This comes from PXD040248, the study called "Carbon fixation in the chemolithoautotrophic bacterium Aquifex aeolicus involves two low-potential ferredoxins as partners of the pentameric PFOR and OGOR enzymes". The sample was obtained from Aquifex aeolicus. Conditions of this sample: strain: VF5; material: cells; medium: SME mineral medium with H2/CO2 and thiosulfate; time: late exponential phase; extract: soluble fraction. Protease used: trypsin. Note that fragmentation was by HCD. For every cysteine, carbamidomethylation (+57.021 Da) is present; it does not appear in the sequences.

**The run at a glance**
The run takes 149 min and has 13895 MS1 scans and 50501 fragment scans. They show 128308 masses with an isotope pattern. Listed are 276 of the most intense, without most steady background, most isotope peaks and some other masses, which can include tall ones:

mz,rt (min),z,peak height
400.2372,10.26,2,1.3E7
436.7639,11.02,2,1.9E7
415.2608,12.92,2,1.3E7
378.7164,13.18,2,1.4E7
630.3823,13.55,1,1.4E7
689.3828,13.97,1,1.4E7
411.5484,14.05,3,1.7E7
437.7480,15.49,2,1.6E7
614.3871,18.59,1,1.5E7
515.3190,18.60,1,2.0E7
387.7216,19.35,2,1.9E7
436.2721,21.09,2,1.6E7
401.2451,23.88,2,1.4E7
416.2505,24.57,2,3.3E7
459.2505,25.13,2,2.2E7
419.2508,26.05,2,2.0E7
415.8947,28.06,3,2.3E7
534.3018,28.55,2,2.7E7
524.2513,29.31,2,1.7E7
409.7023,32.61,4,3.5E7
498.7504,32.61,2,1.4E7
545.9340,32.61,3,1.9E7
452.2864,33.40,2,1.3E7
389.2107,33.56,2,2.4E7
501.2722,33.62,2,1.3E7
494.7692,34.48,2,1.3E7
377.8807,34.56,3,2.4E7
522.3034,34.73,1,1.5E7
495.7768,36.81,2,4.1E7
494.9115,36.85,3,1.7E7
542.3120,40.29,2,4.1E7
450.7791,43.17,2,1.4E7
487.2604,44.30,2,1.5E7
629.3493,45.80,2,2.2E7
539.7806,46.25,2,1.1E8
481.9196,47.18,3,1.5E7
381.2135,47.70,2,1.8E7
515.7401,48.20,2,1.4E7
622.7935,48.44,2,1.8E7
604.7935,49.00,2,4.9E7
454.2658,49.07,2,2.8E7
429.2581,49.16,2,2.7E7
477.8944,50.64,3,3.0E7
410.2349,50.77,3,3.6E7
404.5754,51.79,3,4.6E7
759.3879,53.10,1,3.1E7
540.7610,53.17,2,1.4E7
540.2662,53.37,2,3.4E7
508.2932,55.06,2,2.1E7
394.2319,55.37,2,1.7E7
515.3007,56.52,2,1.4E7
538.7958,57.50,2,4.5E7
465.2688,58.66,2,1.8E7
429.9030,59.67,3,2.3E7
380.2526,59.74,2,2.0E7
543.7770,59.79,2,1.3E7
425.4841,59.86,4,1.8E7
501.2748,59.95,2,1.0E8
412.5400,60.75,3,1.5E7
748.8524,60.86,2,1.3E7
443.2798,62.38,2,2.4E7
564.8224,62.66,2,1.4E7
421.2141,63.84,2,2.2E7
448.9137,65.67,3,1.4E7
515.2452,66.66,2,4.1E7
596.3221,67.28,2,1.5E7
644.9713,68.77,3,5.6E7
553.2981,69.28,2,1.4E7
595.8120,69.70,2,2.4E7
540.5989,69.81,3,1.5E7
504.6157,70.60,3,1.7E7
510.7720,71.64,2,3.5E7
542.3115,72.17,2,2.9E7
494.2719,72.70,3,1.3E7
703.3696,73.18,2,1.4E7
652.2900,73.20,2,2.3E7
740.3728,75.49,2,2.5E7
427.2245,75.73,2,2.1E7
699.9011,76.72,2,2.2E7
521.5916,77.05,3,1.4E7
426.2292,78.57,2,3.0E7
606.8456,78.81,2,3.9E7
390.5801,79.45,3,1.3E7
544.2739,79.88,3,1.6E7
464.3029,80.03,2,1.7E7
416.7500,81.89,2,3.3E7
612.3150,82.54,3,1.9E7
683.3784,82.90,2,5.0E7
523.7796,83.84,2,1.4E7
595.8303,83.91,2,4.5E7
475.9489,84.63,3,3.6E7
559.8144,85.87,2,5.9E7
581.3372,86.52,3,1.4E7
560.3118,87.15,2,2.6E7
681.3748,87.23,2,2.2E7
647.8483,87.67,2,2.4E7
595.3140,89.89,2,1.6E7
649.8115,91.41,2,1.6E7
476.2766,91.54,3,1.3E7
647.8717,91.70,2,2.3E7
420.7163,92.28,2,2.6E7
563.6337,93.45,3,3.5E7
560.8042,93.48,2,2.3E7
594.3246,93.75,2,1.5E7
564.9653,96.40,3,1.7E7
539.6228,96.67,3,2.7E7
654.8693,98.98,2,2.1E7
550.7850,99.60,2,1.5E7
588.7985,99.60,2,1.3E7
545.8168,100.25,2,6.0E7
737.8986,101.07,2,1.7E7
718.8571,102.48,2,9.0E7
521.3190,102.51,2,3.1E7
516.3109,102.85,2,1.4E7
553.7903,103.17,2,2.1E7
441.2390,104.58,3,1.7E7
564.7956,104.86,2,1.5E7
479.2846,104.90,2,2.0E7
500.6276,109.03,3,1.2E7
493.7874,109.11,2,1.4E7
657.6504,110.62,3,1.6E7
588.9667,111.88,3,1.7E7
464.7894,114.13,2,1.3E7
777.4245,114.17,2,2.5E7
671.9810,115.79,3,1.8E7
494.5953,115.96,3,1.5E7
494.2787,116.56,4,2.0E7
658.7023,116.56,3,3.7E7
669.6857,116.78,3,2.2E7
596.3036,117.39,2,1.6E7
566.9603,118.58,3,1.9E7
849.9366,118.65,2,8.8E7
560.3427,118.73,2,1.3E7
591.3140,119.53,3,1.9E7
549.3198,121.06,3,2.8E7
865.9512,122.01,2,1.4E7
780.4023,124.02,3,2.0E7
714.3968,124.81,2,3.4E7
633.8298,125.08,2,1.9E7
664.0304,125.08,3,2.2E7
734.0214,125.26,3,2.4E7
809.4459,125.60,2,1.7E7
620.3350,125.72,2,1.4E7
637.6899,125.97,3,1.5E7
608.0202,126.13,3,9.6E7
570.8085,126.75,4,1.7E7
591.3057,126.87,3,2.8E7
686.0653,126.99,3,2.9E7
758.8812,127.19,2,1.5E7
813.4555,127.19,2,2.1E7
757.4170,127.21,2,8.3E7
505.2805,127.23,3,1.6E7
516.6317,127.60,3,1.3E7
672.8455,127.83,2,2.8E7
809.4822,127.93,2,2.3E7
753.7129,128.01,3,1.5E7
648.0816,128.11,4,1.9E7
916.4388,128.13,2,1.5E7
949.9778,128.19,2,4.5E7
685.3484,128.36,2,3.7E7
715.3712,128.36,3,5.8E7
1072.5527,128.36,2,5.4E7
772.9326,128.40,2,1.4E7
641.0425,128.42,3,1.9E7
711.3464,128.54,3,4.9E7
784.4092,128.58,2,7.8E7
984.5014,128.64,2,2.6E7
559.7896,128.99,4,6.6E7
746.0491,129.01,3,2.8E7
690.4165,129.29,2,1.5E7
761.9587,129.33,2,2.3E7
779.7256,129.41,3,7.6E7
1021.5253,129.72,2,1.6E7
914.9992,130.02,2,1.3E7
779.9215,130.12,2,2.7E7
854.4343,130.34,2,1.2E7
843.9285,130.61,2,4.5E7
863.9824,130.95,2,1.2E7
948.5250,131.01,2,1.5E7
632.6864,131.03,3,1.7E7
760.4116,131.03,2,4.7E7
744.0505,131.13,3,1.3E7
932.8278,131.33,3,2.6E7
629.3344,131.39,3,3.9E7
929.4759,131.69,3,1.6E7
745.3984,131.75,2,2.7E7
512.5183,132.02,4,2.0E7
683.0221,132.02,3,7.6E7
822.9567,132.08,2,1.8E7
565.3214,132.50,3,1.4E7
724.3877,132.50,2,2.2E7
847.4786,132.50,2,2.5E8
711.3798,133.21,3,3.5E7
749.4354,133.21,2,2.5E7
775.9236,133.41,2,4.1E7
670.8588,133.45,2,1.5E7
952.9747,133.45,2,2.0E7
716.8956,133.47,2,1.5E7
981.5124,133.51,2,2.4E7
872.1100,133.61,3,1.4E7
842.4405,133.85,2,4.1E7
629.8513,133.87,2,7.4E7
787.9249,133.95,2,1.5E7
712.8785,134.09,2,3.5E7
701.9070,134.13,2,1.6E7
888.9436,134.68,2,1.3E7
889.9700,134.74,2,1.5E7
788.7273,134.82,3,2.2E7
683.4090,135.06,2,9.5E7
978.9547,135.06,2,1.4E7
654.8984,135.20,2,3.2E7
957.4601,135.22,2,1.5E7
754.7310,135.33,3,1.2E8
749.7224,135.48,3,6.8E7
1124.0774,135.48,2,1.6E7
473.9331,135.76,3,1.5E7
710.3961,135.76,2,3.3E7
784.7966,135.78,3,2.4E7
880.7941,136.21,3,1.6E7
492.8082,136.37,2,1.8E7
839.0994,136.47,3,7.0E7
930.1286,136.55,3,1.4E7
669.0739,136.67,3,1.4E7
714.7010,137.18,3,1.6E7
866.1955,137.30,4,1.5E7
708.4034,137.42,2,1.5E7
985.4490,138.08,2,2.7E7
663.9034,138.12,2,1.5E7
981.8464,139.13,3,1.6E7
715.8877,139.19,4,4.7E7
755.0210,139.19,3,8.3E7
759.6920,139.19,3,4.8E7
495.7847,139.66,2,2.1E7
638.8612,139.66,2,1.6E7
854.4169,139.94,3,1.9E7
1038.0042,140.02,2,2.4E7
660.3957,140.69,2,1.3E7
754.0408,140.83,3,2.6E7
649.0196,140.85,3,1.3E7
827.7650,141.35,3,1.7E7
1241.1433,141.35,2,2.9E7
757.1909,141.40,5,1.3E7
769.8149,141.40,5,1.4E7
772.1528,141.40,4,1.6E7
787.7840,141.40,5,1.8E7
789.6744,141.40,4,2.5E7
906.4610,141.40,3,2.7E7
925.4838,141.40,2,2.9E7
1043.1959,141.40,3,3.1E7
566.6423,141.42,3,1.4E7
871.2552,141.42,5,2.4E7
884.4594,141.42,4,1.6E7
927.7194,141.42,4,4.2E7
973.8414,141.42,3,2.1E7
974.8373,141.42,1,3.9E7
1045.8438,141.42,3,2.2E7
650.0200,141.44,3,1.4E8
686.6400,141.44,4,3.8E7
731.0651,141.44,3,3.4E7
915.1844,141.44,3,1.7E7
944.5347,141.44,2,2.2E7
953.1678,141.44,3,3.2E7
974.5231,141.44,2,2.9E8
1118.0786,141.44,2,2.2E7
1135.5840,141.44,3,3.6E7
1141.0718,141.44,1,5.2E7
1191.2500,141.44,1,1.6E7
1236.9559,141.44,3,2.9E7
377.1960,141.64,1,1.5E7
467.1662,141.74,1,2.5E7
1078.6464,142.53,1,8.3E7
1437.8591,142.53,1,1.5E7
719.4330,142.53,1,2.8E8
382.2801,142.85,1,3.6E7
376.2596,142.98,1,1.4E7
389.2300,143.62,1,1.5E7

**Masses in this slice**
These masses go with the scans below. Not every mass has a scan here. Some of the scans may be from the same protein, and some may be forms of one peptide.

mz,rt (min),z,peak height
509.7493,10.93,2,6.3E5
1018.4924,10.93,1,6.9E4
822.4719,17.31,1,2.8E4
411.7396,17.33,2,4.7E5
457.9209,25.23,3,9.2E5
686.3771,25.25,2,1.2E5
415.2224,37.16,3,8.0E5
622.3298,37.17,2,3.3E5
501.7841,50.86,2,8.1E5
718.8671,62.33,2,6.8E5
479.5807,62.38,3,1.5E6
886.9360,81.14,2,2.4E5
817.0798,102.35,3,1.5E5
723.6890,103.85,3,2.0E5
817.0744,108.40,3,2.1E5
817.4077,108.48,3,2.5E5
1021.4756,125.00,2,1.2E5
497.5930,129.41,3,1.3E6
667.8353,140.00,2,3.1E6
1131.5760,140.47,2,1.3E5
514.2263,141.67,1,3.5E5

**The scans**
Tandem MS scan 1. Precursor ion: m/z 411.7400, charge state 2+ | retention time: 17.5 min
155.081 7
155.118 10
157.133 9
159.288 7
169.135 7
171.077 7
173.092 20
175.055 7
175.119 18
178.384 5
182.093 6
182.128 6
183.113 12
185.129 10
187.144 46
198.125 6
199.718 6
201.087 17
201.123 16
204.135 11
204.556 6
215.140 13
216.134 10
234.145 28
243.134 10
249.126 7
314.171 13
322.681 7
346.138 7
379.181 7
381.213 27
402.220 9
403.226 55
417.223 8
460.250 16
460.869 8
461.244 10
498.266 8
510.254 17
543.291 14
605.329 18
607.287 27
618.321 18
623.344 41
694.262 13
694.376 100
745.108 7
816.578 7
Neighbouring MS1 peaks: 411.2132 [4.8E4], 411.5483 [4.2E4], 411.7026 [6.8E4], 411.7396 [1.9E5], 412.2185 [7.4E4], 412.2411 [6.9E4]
Candidates, best first: {"KALEFSK": "95%"}
Protein: Ornithine carbamoyltransferase (argF, O67607)
Annotation:
* 694.376 = y6
* 403.226 = prec-NH3^2
* 623.344 = y5
* 234.145 = y2
* 381.213 = y3
* 605.329 = y5-H2O
* 510.254 = y4
* 215.140 = int. LE-CO
* 314.171 = int. ALE
* 183.113 = b2-NH3
* 185.129 = int. AL
* 243.134 = int. LE
* 216.134 = y2-H2O
* 157.133 = int. AL-CO
* 182.128 = b2-H2O

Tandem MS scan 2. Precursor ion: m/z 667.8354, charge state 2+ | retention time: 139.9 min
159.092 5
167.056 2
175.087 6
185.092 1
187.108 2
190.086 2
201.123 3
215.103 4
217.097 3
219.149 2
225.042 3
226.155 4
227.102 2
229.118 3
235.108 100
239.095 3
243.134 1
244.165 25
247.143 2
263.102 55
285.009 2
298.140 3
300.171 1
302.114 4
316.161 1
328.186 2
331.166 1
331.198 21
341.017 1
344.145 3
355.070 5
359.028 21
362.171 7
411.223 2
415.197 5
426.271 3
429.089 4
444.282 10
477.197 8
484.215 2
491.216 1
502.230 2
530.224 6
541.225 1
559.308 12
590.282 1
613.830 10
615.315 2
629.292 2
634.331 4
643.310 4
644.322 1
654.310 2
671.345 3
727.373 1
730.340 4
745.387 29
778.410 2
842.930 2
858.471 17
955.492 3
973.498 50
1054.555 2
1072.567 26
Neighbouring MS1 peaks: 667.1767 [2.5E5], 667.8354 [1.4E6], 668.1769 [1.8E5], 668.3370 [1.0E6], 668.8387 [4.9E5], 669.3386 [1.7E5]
Candidates, best first: {"DFVDLWDLSPK": "99%"}
Protein: Ornithine carbamoyltransferase (argF, O67607)
Annotation:
* 235.108 = a2
* 263.102 = b2
* 973.498 = y8
* 745.387 = y6
* 1072.567 = y9
* 244.165 = y2
* 331.198 = y3
* 858.471 = y7
* 559.308 = y5
* 444.282 = y4
* 477.197 = b4
* 362.171 = b3
* 530.224 = int. DLWD
* 415.197 = int. DLW
* 159.092 = Imm-W
* 226.155 = y2-H2O
* 215.103 = int. VD
* 302.114 = int. WD
* 955.492 = y8-H2O
* 426.271 = y4-H2O
* 201.123 = int. LS
* 229.118 = int. DL
* 502.230 = int. WDLS
* 328.186 = int. VDL
* 1054.555 = y9-H2O
* 219.149 = int. FV-CO
* 187.108 = int. VD-CO
* 247.143 = int. FV
* 590.282 = b5
* 300.171 = int. LW
* 727.373 = y6-H2O
* 185.092 = int. SP

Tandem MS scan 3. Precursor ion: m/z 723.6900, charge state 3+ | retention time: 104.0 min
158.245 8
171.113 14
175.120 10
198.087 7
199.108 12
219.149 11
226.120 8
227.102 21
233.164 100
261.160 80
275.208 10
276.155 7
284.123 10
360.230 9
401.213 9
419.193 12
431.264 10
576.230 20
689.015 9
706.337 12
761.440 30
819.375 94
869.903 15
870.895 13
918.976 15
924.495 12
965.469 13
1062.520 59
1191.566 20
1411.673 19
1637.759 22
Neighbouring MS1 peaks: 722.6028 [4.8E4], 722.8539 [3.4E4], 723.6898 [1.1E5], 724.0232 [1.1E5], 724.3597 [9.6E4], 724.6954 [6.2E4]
Candidates, best first: {"LFVATPEGYEPNSYYYKK": "99%"}
Protein: Ornithine carbamoyltransferase (argF, O67607)
Annotation:
* 233.164 = a2
* 819.375 = y13^2
* 261.160 = b2
* 1062.520 = y8
* 1637.759 = y13
* 227.102 = int. PE
* 1191.566 = y9
* 576.230 = int. PEGYE
* 1411.673 = y11
* 869.903 = y14^2
* 171.113 = int. VA
* 965.469 = y7
* 199.108 = int. TP
* 706.337 = y11^2
* 275.208 = y2
* 284.123 = int. PEG
* 431.264 = b4
* 360.230 = b3

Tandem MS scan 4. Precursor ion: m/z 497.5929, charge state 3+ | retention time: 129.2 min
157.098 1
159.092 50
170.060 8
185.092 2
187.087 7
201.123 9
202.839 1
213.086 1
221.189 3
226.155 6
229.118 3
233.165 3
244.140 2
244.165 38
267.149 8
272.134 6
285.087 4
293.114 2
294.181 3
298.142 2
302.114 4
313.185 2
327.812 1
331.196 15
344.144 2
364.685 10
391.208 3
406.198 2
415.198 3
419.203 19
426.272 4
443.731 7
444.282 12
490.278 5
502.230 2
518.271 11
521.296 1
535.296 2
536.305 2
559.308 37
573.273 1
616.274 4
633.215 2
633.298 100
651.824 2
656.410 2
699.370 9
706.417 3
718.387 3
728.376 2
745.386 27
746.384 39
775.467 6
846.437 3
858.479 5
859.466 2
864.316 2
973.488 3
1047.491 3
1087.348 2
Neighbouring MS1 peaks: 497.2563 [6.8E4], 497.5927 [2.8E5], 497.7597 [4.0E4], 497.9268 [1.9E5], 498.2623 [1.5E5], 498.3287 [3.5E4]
Against scan 2, the neutral mass is about 156.10 Da heavier. Recurring here: scan 2's y2, y3, y4, y5, y6, y7 and y8. Moved by the same mass: scan 2's b2 to 419.203 (b3 here), b3 to 518.271 (b4 here), b4 to 633.298 (b5 here), b5 to 746.384 (b6 here).
Candidates, best first: {"RDFVDLWDLSPK": "99%"}
Protein: Ornithine carbamoyltransferase (argF, O67607)
Annotation:
* 633.298 = b5
* 159.092 = Imm-W
* 746.384 = b6
* 244.165 = y2
* 559.308 = y5
* 745.386 = y6
* 419.203 = b3
* 331.196 = y3
* 444.282 = y4
* 518.271 = b4
* 364.685 = b6-H2O^2
* 201.123 = int. LS
* 226.155 = y2-H2O
* 272.134 = b2
* 490.278 = a4
* 858.479 = y7
* 616.274 = b5-NH3
* 302.114 = int. WD
* 426.272 = y4-H2O
* 1047.491 = b8
* 391.208 = a3
* 973.488 = y8
* 718.387 = a6
* 415.198 = int. DLW
* 229.118 = int. DL
* 728.376 = b6-H2O
* 185.092 = int. SP
* 502.230 = int. WDLS
* 244.140 = a2
* 313.185 = y3-H2O
* 157.098 = y3-H2O^2

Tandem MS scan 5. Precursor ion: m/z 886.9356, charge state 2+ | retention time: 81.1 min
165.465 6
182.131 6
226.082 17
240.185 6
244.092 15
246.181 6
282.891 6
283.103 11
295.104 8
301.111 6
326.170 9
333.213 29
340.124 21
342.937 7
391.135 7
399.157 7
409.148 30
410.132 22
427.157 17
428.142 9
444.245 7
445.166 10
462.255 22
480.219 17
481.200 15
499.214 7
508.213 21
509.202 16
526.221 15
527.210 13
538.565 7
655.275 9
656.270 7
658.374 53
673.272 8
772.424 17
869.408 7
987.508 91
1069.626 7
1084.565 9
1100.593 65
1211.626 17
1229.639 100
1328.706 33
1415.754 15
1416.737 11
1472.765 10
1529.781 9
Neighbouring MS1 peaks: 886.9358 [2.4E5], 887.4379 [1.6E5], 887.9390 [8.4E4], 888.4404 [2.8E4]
Candidates, best first: {"ENGGSVELTNNPVESVK": "99%"}
Protein: Ornithine carbamoyltransferase (argF, O67607)
Annotation:
* 1229.639 = y11
* 987.508 = y9
* 1100.593 = y10
* 658.374 = y6
* 1328.706 = y12
* 333.213 = y3
* 462.255 = y4
* 340.124 = b4-H2O
* 427.157 = b5-H2O
* 772.424 = y7
* 1211.626 = y11-H2O
* 226.082 = b2-H2O
* 1415.754 = y13
* 526.221 = b6-H2O
* 244.092 = b2
* 527.210 = b6-NH3
* 283.103 = b3-H2O
* 1472.765 = y14
* 445.166 = b5
* 655.275 = b7-H2O
* 1529.781 = y15
* 428.142 = b5-NH3
* 326.170 = int. PVE
* 673.272 = b7
* 869.408 = b9-H2O
* 444.245 = y4-H2O
* 246.181 = y2
* 301.111 = b3

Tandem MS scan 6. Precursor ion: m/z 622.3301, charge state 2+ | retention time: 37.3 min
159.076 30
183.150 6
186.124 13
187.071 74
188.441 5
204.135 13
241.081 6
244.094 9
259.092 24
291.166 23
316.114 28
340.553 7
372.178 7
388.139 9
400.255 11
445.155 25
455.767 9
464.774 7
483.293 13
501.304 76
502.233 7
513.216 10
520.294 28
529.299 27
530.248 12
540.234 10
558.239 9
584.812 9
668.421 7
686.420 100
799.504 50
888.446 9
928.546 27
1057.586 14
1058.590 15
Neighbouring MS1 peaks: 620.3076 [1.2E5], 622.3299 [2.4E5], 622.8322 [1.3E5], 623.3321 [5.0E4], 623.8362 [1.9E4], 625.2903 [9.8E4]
Candidates, best first: {"GEEELGKPLSGK": "99%"}
Protein: Ornithine carbamoyltransferase (argF, O67607)
Annotation:
* 686.420 = y7
* 501.304 = y5
* 187.071 = b2
* 799.504 = y8
* 159.076 = a2
* 316.114 = b3
* 520.294 = y10-H2O^2
* 928.546 = y9
* 529.299 = y10^2
* 445.155 = b4
* 259.092 = int. EE
* 291.166 = y3
* 1058.590 = y10 iso1
* 1057.586 = y10
* 204.135 = y2
* 483.293 = y5-H2O
* 186.124 = y2-H2O
* 530.248 = a5
* 400.255 = y8^2
* 540.234 = b5-H2O
* 558.239 = b5
* 584.812 = y11-H2O^2
* 455.767 = y9-H2O^2
* 464.774 = y9^2
* 372.178 = b7^2
* 241.081 = int. EE-H2O

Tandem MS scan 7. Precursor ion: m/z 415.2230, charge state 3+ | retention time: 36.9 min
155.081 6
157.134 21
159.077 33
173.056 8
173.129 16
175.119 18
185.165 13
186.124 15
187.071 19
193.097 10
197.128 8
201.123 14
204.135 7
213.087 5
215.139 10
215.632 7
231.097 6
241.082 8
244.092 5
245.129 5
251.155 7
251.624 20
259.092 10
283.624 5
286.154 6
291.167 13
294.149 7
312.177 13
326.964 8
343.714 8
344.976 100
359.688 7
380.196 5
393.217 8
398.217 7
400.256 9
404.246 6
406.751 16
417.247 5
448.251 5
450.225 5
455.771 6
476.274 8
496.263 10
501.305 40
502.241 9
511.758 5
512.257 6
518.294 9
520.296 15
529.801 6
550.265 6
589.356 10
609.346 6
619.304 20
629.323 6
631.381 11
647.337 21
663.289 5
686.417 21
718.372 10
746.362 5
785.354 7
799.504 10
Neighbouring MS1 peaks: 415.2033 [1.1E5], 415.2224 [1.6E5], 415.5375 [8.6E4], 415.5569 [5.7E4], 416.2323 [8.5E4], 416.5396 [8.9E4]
Same neutral mass as scan 6, in a different charge state and at about the same time. Shared peaks include scan 6's b2, y2, y3, y5, y7, y8 and y8^2.
Candidates, best first: {"GEEELGKPLSGK": "99%"}
Protein: Ornithine carbamoyltransferase (argF, O67607)
Annotation:
* 501.305 = y5
* 159.077 = a2
* 686.417 = y7
* 187.071 = b2
* 186.124 = y2-H2O
* 520.296 = y10-H2O^2
* 291.167 = y3
* 799.504 = y8
* 400.256 = y8^2
* 343.714 = y7^2
* 251.155 = y5^2
* 204.135 = y2
* 455.771 = y9-H2O^2
* 404.246 = y4
* 512.257 = b10-NH3^2
* 511.758 = b10-H2O^2

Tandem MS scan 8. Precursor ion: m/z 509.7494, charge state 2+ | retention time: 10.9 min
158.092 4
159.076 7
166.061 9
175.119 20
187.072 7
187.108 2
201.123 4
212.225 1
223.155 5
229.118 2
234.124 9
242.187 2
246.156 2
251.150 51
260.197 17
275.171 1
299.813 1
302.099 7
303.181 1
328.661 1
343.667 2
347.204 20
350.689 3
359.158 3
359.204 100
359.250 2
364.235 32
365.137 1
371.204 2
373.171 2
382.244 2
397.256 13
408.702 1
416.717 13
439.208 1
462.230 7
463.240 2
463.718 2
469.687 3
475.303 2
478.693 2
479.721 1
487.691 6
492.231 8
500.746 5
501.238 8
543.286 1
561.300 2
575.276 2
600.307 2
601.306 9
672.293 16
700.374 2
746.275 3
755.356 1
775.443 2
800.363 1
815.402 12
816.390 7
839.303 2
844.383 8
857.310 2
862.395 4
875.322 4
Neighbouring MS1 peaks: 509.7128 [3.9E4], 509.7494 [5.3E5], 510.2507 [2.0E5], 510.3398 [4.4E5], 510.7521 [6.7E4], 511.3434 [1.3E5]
Candidates, best first: {"GEDVRDTAR": "99%"}
Protein: Ornithine carbamoyltransferase (argF, O67607)
Annotation:
* 359.204 = y6^2
* 175.119 = y1
* 347.204 = y3
* 672.293 = b6
* 416.717 = y7^2
* 815.402 = y7-NH3
* 601.306 = y5-NH3
* 844.383 = b8
* 501.238 = prec-NH3^2
* 159.076 = a2
* 816.390 = a8
* 187.072 = b2
* 462.230 = y4
* 302.099 = b3
* 500.746 = prec-H2O^2
* 158.092 = y1-NH3
* 350.689 = y6-NH3^2
* 700.374 = y6-NH3
* 371.204 = int. DVR
* 246.156 = y2

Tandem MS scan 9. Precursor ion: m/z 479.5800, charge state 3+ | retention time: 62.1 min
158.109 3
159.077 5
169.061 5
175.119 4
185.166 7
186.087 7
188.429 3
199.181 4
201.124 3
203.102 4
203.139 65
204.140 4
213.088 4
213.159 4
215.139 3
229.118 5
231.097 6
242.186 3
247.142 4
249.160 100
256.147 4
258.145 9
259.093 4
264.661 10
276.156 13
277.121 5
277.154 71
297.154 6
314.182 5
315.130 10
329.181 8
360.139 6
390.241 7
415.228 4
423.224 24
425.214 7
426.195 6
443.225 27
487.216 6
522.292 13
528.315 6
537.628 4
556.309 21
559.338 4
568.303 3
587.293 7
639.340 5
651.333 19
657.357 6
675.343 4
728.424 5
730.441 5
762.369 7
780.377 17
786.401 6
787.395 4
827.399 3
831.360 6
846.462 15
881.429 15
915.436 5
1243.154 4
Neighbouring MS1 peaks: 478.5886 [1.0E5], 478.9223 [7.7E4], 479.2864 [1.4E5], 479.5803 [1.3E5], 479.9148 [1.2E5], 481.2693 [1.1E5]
Candidates, best first: {"KGQEITEEVFEK": "99%"}
Protein: Ornithine carbamoyltransferase (argF, O67607)
Annotation:
* 443.225 = b4
* 423.224 = y3
* 556.309 = b5
* 651.333 = y5
* 780.377 = y6
* 881.429 = y7
* 522.292 = y4
* 276.156 = y2
* 315.130 = int. GQE
* 258.145 = y2-H2O
* 329.181 = b6^2
* 762.369 = y6-H2O
* 425.214 = b4-H2O
* 360.139 = int. TEE
* 426.195 = b4-NH3
* 528.315 = a5
* 657.357 = b6
* 786.401 = b7
* 297.154 = b3-NH3
* 639.340 = b6-H2O
* 915.436 = b8
* 314.182 = b3
* 415.228 = a4

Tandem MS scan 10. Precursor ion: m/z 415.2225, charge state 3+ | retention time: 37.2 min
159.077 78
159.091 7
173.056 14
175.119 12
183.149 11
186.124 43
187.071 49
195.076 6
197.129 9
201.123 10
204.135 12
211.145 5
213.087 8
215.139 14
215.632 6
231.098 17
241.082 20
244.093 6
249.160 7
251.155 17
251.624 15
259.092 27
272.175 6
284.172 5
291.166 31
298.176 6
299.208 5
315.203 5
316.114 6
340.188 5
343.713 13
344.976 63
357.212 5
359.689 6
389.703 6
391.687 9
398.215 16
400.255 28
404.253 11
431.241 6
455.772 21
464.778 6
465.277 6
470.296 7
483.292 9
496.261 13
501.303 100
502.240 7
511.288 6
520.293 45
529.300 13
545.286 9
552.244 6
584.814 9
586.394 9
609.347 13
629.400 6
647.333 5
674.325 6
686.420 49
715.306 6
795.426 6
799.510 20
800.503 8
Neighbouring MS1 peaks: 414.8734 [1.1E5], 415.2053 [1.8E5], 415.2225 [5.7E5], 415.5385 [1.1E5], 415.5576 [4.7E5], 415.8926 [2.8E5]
The same neutral mass as scan 6, at another charge and at about the same time. The peaks in common include scan 6's y2, y3, y5, y7, y8, y8^2, y9^2 and y10^2.
Candidates, best first: {"GEEELGKPLSGK": "99%"}
Protein: Ornithine carbamoyltransferase (argF, O67607)
Annotation:
* 501.303 = y5
* 159.077 = a2
* 187.071 = b2
* 686.420 = y7
* 520.293 = y10-H2O^2
* 186.124 = y2-H2O
* 291.166 = y3
* 400.255 = y8^2
* 259.092 = int. EE
* 455.772 = y9-H2O^2
* 241.082 = int. EE-H2O
* 799.510 = y8
* 251.155 = y5^2
* 231.098 = int. EE-CO
* 529.300 = y10^2
* 343.713 = y7^2
* 204.135 = y2
* 404.253 = y4
* 183.149 = int. PL-CO
* 201.123 = int. LS
* 483.292 = y5-H2O
* 584.814 = y11-H2O^2
* 465.277 = y9^2 iso1
* 298.176 = int. PLS
* 629.400 = y6
* 316.114 = b3
* 464.778 = y9^2
* 315.203 = y6^2
* 299.208 = int. LGK
* 211.145 = int. PL

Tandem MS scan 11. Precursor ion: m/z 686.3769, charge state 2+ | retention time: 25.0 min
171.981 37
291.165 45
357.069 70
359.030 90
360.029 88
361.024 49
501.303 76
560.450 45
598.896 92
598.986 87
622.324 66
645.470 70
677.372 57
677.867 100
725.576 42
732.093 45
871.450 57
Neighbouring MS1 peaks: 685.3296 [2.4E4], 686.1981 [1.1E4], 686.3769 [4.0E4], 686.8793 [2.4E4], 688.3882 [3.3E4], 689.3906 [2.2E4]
Candidates, best first: {"KGEEELGKPLSGK": "90%"}
Protein: Ornithine carbamoyltransferase (argF, O67607)
Annotation:
* 677.867 = prec-NH3^2
* 501.303 = y5
* 622.324 = y12^2
* 677.372 = prec-H2O^2
* 871.450 = b8
* 291.165 = y3

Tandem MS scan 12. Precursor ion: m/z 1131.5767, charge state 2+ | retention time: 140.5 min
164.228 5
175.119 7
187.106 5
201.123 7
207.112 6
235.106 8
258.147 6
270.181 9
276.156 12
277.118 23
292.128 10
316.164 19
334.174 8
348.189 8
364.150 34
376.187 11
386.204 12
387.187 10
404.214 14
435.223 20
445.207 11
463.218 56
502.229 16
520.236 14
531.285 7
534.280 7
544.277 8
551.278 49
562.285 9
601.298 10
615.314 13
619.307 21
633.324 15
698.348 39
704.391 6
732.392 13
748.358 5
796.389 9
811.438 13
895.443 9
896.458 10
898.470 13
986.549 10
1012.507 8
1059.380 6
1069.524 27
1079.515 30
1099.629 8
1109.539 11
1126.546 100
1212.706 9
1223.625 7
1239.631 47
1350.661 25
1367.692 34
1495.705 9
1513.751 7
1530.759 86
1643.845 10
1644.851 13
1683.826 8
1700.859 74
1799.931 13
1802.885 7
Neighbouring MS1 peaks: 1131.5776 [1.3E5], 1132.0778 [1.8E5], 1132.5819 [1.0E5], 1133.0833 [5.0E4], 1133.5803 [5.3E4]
Candidates, best first: {"VSFEVGIYQLGGNSLFFQEK": "99%"}
Protein: Ornithine carbamoyltransferase (argF, O67607)
Annotation:
* 1126.546 = y10
* 1530.759 = y13
* 1700.859 = y15
* 463.218 = b4
* 551.278 = y4
* 1239.631 = y11
* 698.348 = y5
* 1367.692 = y12
* 364.150 = int. SFE
* 1069.524 = y9
* 1350.661 = y12-NH3
* 277.118 = int. FE
* 619.307 = b6
* 435.223 = a4
* 316.164 = b3-H2O
* 404.214 = y3
* 1799.931 = y16
* 1644.851 = y14 iso1
* 898.470 = y7
* 732.392 = b7
* 811.438 = y6
* 276.156 = y2
* 386.204 = y3-H2O
* 376.187 = int. FEV
* 445.207 = b4-H2O
* 1109.539 = y10-NH3
* 387.187 = y3-NH3
* 1643.845 = y14
* 292.128 = int. YQ
* 601.298 = b6-H2O
* 895.443 = b8
* 562.285 = b5
* 270.181 = int. VGI
* 1012.507 = y8
* 544.277 = b5-H2O
* 235.106 = int. SF
* 1683.826 = y15-NH3
* 348.189 = int. SLF
* 334.174 = b3
* 201.123 = int. SL
* 704.391 = a7
* 258.147 = y2-H2O
* 207.112 = int. SF-CO
* 187.106 = b2

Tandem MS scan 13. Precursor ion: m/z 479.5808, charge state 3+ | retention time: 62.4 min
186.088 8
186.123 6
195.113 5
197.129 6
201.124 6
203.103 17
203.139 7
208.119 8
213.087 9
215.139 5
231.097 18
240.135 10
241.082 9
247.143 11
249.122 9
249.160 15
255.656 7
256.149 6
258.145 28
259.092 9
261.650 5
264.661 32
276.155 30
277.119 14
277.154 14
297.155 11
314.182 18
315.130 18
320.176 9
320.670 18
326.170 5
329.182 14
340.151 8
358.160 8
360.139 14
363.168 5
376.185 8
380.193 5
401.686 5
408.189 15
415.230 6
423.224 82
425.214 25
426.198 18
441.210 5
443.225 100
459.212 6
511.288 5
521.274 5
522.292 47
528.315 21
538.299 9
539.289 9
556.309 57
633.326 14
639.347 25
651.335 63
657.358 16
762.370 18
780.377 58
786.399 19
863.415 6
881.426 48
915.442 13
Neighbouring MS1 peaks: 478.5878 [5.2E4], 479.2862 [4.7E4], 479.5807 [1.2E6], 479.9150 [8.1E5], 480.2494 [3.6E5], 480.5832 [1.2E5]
Same precursor as scan 9 and at about the same time. Recurring here: that scan's b7, b8, y2, y3, y4, y5, y6 and y7.
Candidates, best first: {"KGQEITEEVFEK": "99%"}
Protein: Ornithine carbamoyltransferase (argF, O67607)
Annotation:
* 443.225 = b4
* 423.224 = y3
* 651.335 = y5
* 780.377 = y6
* 556.309 = b5
* 881.426 = y7
* 522.292 = y4
* 276.155 = y2
* 258.145 = y2-H2O
* 639.347 = b6-H2O
* 425.214 = b4-H2O
* 528.315 = a5
* 786.399 = b7
* 231.097 = int. TE
* 315.130 = int. GQE
* 314.182 = b3
* 320.670 = b6-NH3^2
* 426.198 = b4-NH3
* 762.370 = y6-H2O
* 203.103 = int. TE-CO
* 657.358 = b6
* 277.119 = int. FE
* 633.326 = y5-H2O
* 360.139 = int. TEE
* 329.182 = b6^2
* 915.442 = b8
* 247.143 = int. VF
* 297.155 = b3-NH3
* 241.082 = int. EE-H2O
* 259.092 = int. EE
* 213.087 = int. TE-H2O
* 249.122 = int. FE-CO
* 538.299 = b5-H2O
* 320.176 = b6-H2O^2
* 376.185 = int. EVF
* 186.088 = int. GQ
* 358.160 = int. EEV
* 340.151 = int. EEV-H2O
* 415.230 = a4
* 197.129 = int. IT-H2O
* 186.123 = b2
* 863.415 = y7-H2O
* 215.139 = int. IT
* 261.650 = y4^2
* 326.170 = y5^2

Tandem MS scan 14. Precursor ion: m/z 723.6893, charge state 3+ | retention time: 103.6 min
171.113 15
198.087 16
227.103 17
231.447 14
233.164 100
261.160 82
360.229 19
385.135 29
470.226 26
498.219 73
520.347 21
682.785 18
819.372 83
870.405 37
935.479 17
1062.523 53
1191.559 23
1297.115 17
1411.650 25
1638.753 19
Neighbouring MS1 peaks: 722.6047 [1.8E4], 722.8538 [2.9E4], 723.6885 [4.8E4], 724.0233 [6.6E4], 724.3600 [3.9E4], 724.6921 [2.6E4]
Same precursor as scan 3 and at about the same time. Shared peaks include that scan's b2, b3, y8, y9, y11 and y13^2.
Candidates, best first: {"LFVATPEGYEPNSYYYKK": "90%"}
Protein: Ornithine carbamoyltransferase (argF, O67607)
Annotation:
* 233.164 = a2
* 819.372 = y13^2
* 261.160 = b2
* 1062.523 = y8
* 1411.650 = y11
* 1191.559 = y9
* 360.229 = b3
* 227.103 = int. PE
* 171.113 = int. VA

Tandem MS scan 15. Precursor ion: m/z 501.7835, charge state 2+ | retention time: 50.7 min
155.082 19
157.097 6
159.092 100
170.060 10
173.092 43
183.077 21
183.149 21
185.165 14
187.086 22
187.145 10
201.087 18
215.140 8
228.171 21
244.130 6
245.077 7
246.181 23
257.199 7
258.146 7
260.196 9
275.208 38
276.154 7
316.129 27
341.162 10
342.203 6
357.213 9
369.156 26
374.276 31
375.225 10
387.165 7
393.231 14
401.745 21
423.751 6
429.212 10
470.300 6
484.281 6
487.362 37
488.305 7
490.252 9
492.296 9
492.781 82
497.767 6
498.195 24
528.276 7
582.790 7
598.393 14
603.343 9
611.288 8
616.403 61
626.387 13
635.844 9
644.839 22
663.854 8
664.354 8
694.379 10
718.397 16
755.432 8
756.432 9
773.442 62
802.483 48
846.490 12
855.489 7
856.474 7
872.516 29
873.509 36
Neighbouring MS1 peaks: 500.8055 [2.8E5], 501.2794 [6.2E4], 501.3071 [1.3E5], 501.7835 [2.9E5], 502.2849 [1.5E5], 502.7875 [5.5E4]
Candidates, best first: {"EAWEIVKK": "99%"}
Protein: Ornithine carbamoyltransferase (argF, O67607)
Annotation:
* 159.092 = Imm-W
* 492.781 = prec-H2O^2
* 616.403 = y5
* 802.483 = y6
* 173.092 = a2
* 275.208 = y2
* 487.362 = y4
* 374.276 = y3
* 316.129 = int. WE
* 369.156 = b3-H2O
* 498.195 = b4-H2O
* 401.745 = y6^2
* 183.077 = b2-H2O
* 201.087 = b2
* 393.231 = y6-NH3^2
* 598.393 = y5-H2O
* 429.212 = int. WEI
* 611.288 = b5-H2O
* 257.199 = y2-H2O
* 387.165 = b3
* 342.203 = int. EIV
* 470.300 = int. EIVK
Likely also present: KVGLIDEVK, 2+, precursor 500.81. Ions: b2 228.171, y2 246.181, y3 375.225, y4 490.252, b6 626.387, b7 755.432, y7 773.442

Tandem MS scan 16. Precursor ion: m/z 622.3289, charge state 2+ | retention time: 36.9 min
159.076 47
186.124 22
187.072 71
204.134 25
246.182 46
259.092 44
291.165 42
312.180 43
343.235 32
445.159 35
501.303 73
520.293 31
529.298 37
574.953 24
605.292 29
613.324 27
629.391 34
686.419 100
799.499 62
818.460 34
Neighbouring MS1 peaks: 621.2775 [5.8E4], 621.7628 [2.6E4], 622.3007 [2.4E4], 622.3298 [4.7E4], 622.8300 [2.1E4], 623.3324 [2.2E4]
Same precursor as scan 6 and at about the same time. The peaks in common include scan 6's b2, b4, y2, y3, y5, y7, y8 and y10^2.
Candidates, best first: {"GEEELGKPLSGK": "99%"}
Protein: Ornithine carbamoyltransferase (argF, O67607)
Annotation:
* 686.419 = y7
* 501.303 = y5
* 187.072 = b2
* 799.499 = y8
* 159.076 = a2
* 259.092 = int. EE
* 291.165 = y3
* 529.298 = y10^2
* 445.159 = b4
* 629.391 = y6
* 520.293 = y10-H2O^2
* 613.324 = prec-H2O^2
* 204.134 = y2
* 186.124 = y2-H2O

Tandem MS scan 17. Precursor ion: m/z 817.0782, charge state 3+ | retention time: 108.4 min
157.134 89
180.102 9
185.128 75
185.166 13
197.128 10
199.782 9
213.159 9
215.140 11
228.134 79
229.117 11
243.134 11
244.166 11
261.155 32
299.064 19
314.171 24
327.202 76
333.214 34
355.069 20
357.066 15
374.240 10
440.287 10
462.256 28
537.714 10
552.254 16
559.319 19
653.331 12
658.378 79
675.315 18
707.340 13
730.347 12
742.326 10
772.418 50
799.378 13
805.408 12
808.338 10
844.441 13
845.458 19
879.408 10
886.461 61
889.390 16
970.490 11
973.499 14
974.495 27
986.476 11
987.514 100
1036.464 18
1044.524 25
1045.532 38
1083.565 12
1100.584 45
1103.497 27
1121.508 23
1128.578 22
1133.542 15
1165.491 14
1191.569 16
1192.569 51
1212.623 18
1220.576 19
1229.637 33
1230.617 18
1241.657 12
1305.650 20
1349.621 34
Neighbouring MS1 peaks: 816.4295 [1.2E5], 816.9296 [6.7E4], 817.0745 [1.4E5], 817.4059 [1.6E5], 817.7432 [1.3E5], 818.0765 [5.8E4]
Against scan 5, the neutral mass is about 676.36 Da heavier. Recurring here: that scan's y3, y4, y6, y7, y9, y10 and y11. Shifted by that mass: scan 5's b5 to 1121.508 (b11 here), b7 to 1349.621 (b13 here).
Candidates, best first: {"ALEFSKEN[Deamidated]GGSVELTNNPVESVK": "90%"}
Protein: Ornithine carbamoyltransferase (argF, O67607)
Annotation:
* 987.514 = y9
* 157.134 = a2
* 658.378 = y6
* 185.128 = b2
* 886.461 = y8
* 772.418 = y7
* 1100.584 = y10
* 333.214 = y3
* 1349.621 = b13
* 1229.637 = y11
* 462.256 = y4
* 1103.497 = b11-H2O
* 314.171 = b3
* 1121.508 = b11
* 1220.576 = b12
* 675.315 = b13^2
* 552.254 = b11-H2O^2
* 805.408 = b7
* 1083.565 = y10-NH3
* 243.134 = int. LE
* 215.140 = int. LT
* 986.476 = y19-NH3^2
* 970.490 = y9-NH3
* 229.117 = int. VE
* 197.128 = int. PV

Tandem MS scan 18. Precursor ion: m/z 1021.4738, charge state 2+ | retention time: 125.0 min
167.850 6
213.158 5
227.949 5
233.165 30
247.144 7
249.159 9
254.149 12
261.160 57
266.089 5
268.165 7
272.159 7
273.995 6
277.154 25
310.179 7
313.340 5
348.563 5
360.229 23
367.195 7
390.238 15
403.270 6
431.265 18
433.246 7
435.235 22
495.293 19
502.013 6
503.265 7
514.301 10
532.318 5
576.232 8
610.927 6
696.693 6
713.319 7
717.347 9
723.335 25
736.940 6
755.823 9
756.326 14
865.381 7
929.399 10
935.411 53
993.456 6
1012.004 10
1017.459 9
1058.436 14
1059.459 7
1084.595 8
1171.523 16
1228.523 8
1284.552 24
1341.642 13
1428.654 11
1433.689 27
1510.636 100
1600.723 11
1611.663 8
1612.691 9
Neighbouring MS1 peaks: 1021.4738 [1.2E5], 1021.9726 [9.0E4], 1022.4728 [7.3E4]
Against scan 14, the neutral mass is about 127.11 Da lighter. Shared peaks include that scan's b2 and b3. Shifted by that mass, divided by the ion's charge: scan 14's y8 to 935.411 (y7 here), y11 to 1284.552 (y10 here), y13^2 to 755.823 (y12^2 here).
Candidates, best first: {"LFVATPEGYEPN[Deamidated]SYYYK": "98%"}
Protein: Ornithine carbamoyltransferase (argF, O67607)
Annotation:
* 1510.636 = y12
* 261.160 = b2
* 935.411 = y7
* 233.165 = a2
* 723.335 = y5
* 1284.552 = y10
* 360.229 = b3
* 431.265 = b4
* 756.326 = y12^2 iso1
* 254.149 = int. VAT-H2O
* 514.301 = b5-H2O
* 755.823 = y12^2
* 576.232 = int. PEGYE
* 272.159 = int. VAT
* 310.179 = y2
* 247.144 = int. FV
* 403.270 = a4
* 532.318 = b5

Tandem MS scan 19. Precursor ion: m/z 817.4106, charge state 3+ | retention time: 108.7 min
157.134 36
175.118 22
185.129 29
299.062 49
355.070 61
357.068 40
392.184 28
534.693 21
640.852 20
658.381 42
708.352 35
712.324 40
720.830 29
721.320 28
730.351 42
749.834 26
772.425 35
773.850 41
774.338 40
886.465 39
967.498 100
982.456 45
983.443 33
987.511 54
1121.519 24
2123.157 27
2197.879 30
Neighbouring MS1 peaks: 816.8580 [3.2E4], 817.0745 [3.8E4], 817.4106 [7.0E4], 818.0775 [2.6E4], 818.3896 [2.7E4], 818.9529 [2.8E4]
Candidates, best first: {"ALEFSKEN[Deamidated]GGSVELTNNPVESVK with an M+1 precursor": "90%"}
Protein: Ornithine carbamoyltransferase (argF, O67607)
Annotation:
* 987.511 = y9
* 658.381 = y6
* 886.465 = y8
* 157.134 = a2
* 772.425 = y7
* 185.129 = b2
* 1121.519 = b11

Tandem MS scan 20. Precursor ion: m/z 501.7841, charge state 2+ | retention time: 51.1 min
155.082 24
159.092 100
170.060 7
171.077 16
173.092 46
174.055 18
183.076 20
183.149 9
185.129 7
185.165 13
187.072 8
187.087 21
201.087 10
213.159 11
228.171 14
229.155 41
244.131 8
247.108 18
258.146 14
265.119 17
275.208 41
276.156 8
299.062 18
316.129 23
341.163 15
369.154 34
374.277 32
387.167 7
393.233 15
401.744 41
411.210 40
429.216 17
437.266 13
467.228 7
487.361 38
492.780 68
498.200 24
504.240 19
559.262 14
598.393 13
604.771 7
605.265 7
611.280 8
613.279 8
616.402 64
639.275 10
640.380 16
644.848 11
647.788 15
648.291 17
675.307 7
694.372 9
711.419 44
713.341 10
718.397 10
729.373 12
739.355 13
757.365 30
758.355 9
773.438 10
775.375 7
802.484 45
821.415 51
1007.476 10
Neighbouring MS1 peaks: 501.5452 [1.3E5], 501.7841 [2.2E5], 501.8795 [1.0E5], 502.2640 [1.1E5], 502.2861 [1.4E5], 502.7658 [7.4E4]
The same precursor as scan 15 and at about the same time. Recurring here: scan 15's b2, b3, y2, y3, y4, y5, y6 and y6^2.
Candidates, best first: {"EAWEIVKK": "99%"}
Protein: Ornithine carbamoyltransferase (argF, O67607)
Annotation:
* 159.092 = Imm-W
* 492.780 = prec-H2O^2
* 616.402 = y5
* 173.092 = a2
* 802.484 = y6
* 275.208 = y2
* 401.744 = y6^2
* 487.361 = y4
* 369.154 = b3-H2O
* 374.277 = y3
* 498.200 = b4-H2O
* 316.129 = int. WE
* 183.076 = b2-H2O
* 429.216 = int. WEI
* 393.233 = y6-NH3^2
* 228.171 = int. VK
* 437.266 = y7^2
* 598.393 = y5-H2O
* 185.165 = int. IV-CO
* 213.159 = int. IV
* 201.087 = b2
* 611.280 = b5-H2O
* 387.167 = b3

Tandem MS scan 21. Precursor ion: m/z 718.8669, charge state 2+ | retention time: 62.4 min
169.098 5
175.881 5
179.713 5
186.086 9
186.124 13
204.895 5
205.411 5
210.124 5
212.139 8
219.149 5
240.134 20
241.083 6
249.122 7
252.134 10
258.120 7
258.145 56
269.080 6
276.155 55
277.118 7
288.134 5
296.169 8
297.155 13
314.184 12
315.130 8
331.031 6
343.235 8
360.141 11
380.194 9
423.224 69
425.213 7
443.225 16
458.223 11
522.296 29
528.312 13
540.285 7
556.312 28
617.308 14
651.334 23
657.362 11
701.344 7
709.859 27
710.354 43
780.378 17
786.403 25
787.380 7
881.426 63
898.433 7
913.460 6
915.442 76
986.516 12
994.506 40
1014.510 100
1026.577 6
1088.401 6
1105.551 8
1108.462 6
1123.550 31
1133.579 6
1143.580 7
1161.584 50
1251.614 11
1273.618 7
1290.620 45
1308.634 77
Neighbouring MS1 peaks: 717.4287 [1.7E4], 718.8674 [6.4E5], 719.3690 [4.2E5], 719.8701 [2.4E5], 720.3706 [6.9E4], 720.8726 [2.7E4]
The same neutral mass as scan 9, in a different charge state and at about the same time. Recurring here: scan 9's b7, b8, y2, y3, y4, y5, y6 and y7.
Candidates, best first: {"KGQEITEEVFEK": "99%"}
Protein: Ornithine carbamoyltransferase (argF, O67607)
Annotation:
* 1014.510 = b9
* 1308.634 = y11
* 915.442 = b8
* 423.224 = y3
* 881.426 = y7
* 258.145 = y2-H2O
* 276.155 = y2
* 1161.584 = b10
* 1290.620 = b11
* 710.354 = prec-NH3^2
* 994.506 = y8
* 1123.550 = y9
* 522.296 = y4
* 556.312 = b5
* 709.859 = prec-H2O^2
* 786.403 = b7
* 651.334 = y5
* 780.378 = y6
* 443.225 = b4
* 617.308 = y10-H2O^2
* 186.124 = b2
* 297.155 = b3-NH3
* 528.312 = a5
* 314.184 = b3
* 986.516 = a9
* 360.141 = int. TEE
* 458.223 = b8^2
* 657.362 = b6
* 1251.614 = y10
* 186.086 = int. GQ
* 1105.551 = y9-H2O
* 296.169 = b3-H2O
* 315.130 = int. GQE
* 277.118 = int. FE
* 249.122 = int. FE-CO
* 1143.580 = b10-H2O
* 425.213 = b4-H2O
* 1133.579 = a10
* 169.098 = b2-NH3

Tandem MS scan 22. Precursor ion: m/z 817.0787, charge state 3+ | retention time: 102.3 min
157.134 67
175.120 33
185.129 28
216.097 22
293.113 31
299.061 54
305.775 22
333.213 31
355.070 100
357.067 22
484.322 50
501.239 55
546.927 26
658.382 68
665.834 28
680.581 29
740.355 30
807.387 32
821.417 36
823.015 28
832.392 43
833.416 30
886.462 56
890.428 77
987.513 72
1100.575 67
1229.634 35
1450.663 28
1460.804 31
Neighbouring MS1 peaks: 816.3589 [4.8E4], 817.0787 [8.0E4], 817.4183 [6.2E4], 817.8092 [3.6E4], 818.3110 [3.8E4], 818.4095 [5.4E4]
Candidates, best first: {"ALEFSKENGGSVELTNNPVESVK with an M+1 precursor": "65%", "ALEFSKEN[Deamidated]GGSVELTNNPVESVK": "20%"}
The 1 Da shift has two readings: isotope or deamidation.
Protein: Ornithine carbamoyltransferase (argF, O67607)
Annotation, taking the likeliest candidate:
* 987.513 = y9
* 658.382 = y6
* 157.134 = a2
* 886.462 = y8
* 1229.634 = y11
* 333.213 = y3
* 185.129 = b2

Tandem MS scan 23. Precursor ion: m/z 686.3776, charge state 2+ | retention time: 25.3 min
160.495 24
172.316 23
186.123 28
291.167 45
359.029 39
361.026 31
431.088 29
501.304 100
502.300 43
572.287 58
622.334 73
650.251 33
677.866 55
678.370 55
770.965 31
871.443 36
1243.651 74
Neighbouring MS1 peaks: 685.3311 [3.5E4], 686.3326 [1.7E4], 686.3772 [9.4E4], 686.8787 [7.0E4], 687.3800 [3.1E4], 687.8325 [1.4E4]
Same precursor as scan 11 and at about the same time. Shared peaks include scan 11's b8, y3, y5 and y12^2.
Candidates, best first: {"KGEEELGKPLSGK": "90%"}
Protein: Ornithine carbamoyltransferase (argF, O67607)
Annotation:
* 501.304 = y5
* 1243.651 = y12
* 622.334 = y12^2
* 678.370 = prec-NH3^2 iso1
* 677.866 = prec-NH3^2
* 291.167 = y3
* 871.443 = b8
* 186.123 = b2

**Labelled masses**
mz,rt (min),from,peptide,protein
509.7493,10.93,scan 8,GEDVRDTAR,argF
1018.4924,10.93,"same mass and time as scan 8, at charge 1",GEDVRDTAR,argF
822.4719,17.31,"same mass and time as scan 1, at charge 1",KALEFSK,argF
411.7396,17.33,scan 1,KALEFSK,argF
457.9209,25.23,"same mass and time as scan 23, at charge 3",KGEEELGKPLSGK,argF
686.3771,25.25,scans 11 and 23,KGEEELGKPLSGK,argF
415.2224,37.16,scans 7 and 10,GEEELGKPLSGK,argF
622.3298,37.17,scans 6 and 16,GEEELGKPLSGK,argF
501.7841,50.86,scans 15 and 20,EAWEIVKK,argF
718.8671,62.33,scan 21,KGQEITEEVFEK,argF
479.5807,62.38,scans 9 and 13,KGQEITEEVFEK,argF
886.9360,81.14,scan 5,ENGGSVELTNNPVESVK,argF
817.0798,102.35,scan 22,ALEFSKENGGSVELTNNPVESVK with an M+1 precursor (uncertain),argF
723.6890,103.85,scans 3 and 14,LFVATPEGYEPNSYYYKK,argF
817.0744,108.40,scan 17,ALEFSKEN[Deamidated]GGSVELTNNPVESVK,argF
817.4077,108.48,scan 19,ALEFSKEN[Deamidated]GGSVELTNNPVESVK with an M+1 precursor,argF
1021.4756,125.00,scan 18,LFVATPEGYEPN[Deamidated]SYYYK,argF
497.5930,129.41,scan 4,RDFVDLWDLSPK,argF
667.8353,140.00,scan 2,DFVDLWDLSPK,argF
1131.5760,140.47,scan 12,VSFEVGIYQLGGNSLFFQEK,argF
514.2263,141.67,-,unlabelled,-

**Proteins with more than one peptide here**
- Scans 1, 2, 3, 4, 5, 6, 7, 8, 9, 10, 11, 12, 13, 14, 15, 16, 17, 18, 19, 20, 21, 22 and 23: 13 peptides of Ornithine carbamoyltransferase (argF, O67607). These scans cover residues 3-22, 28-40, 55-74, 81-89, 176-216 and 266-277 of its 306 residues.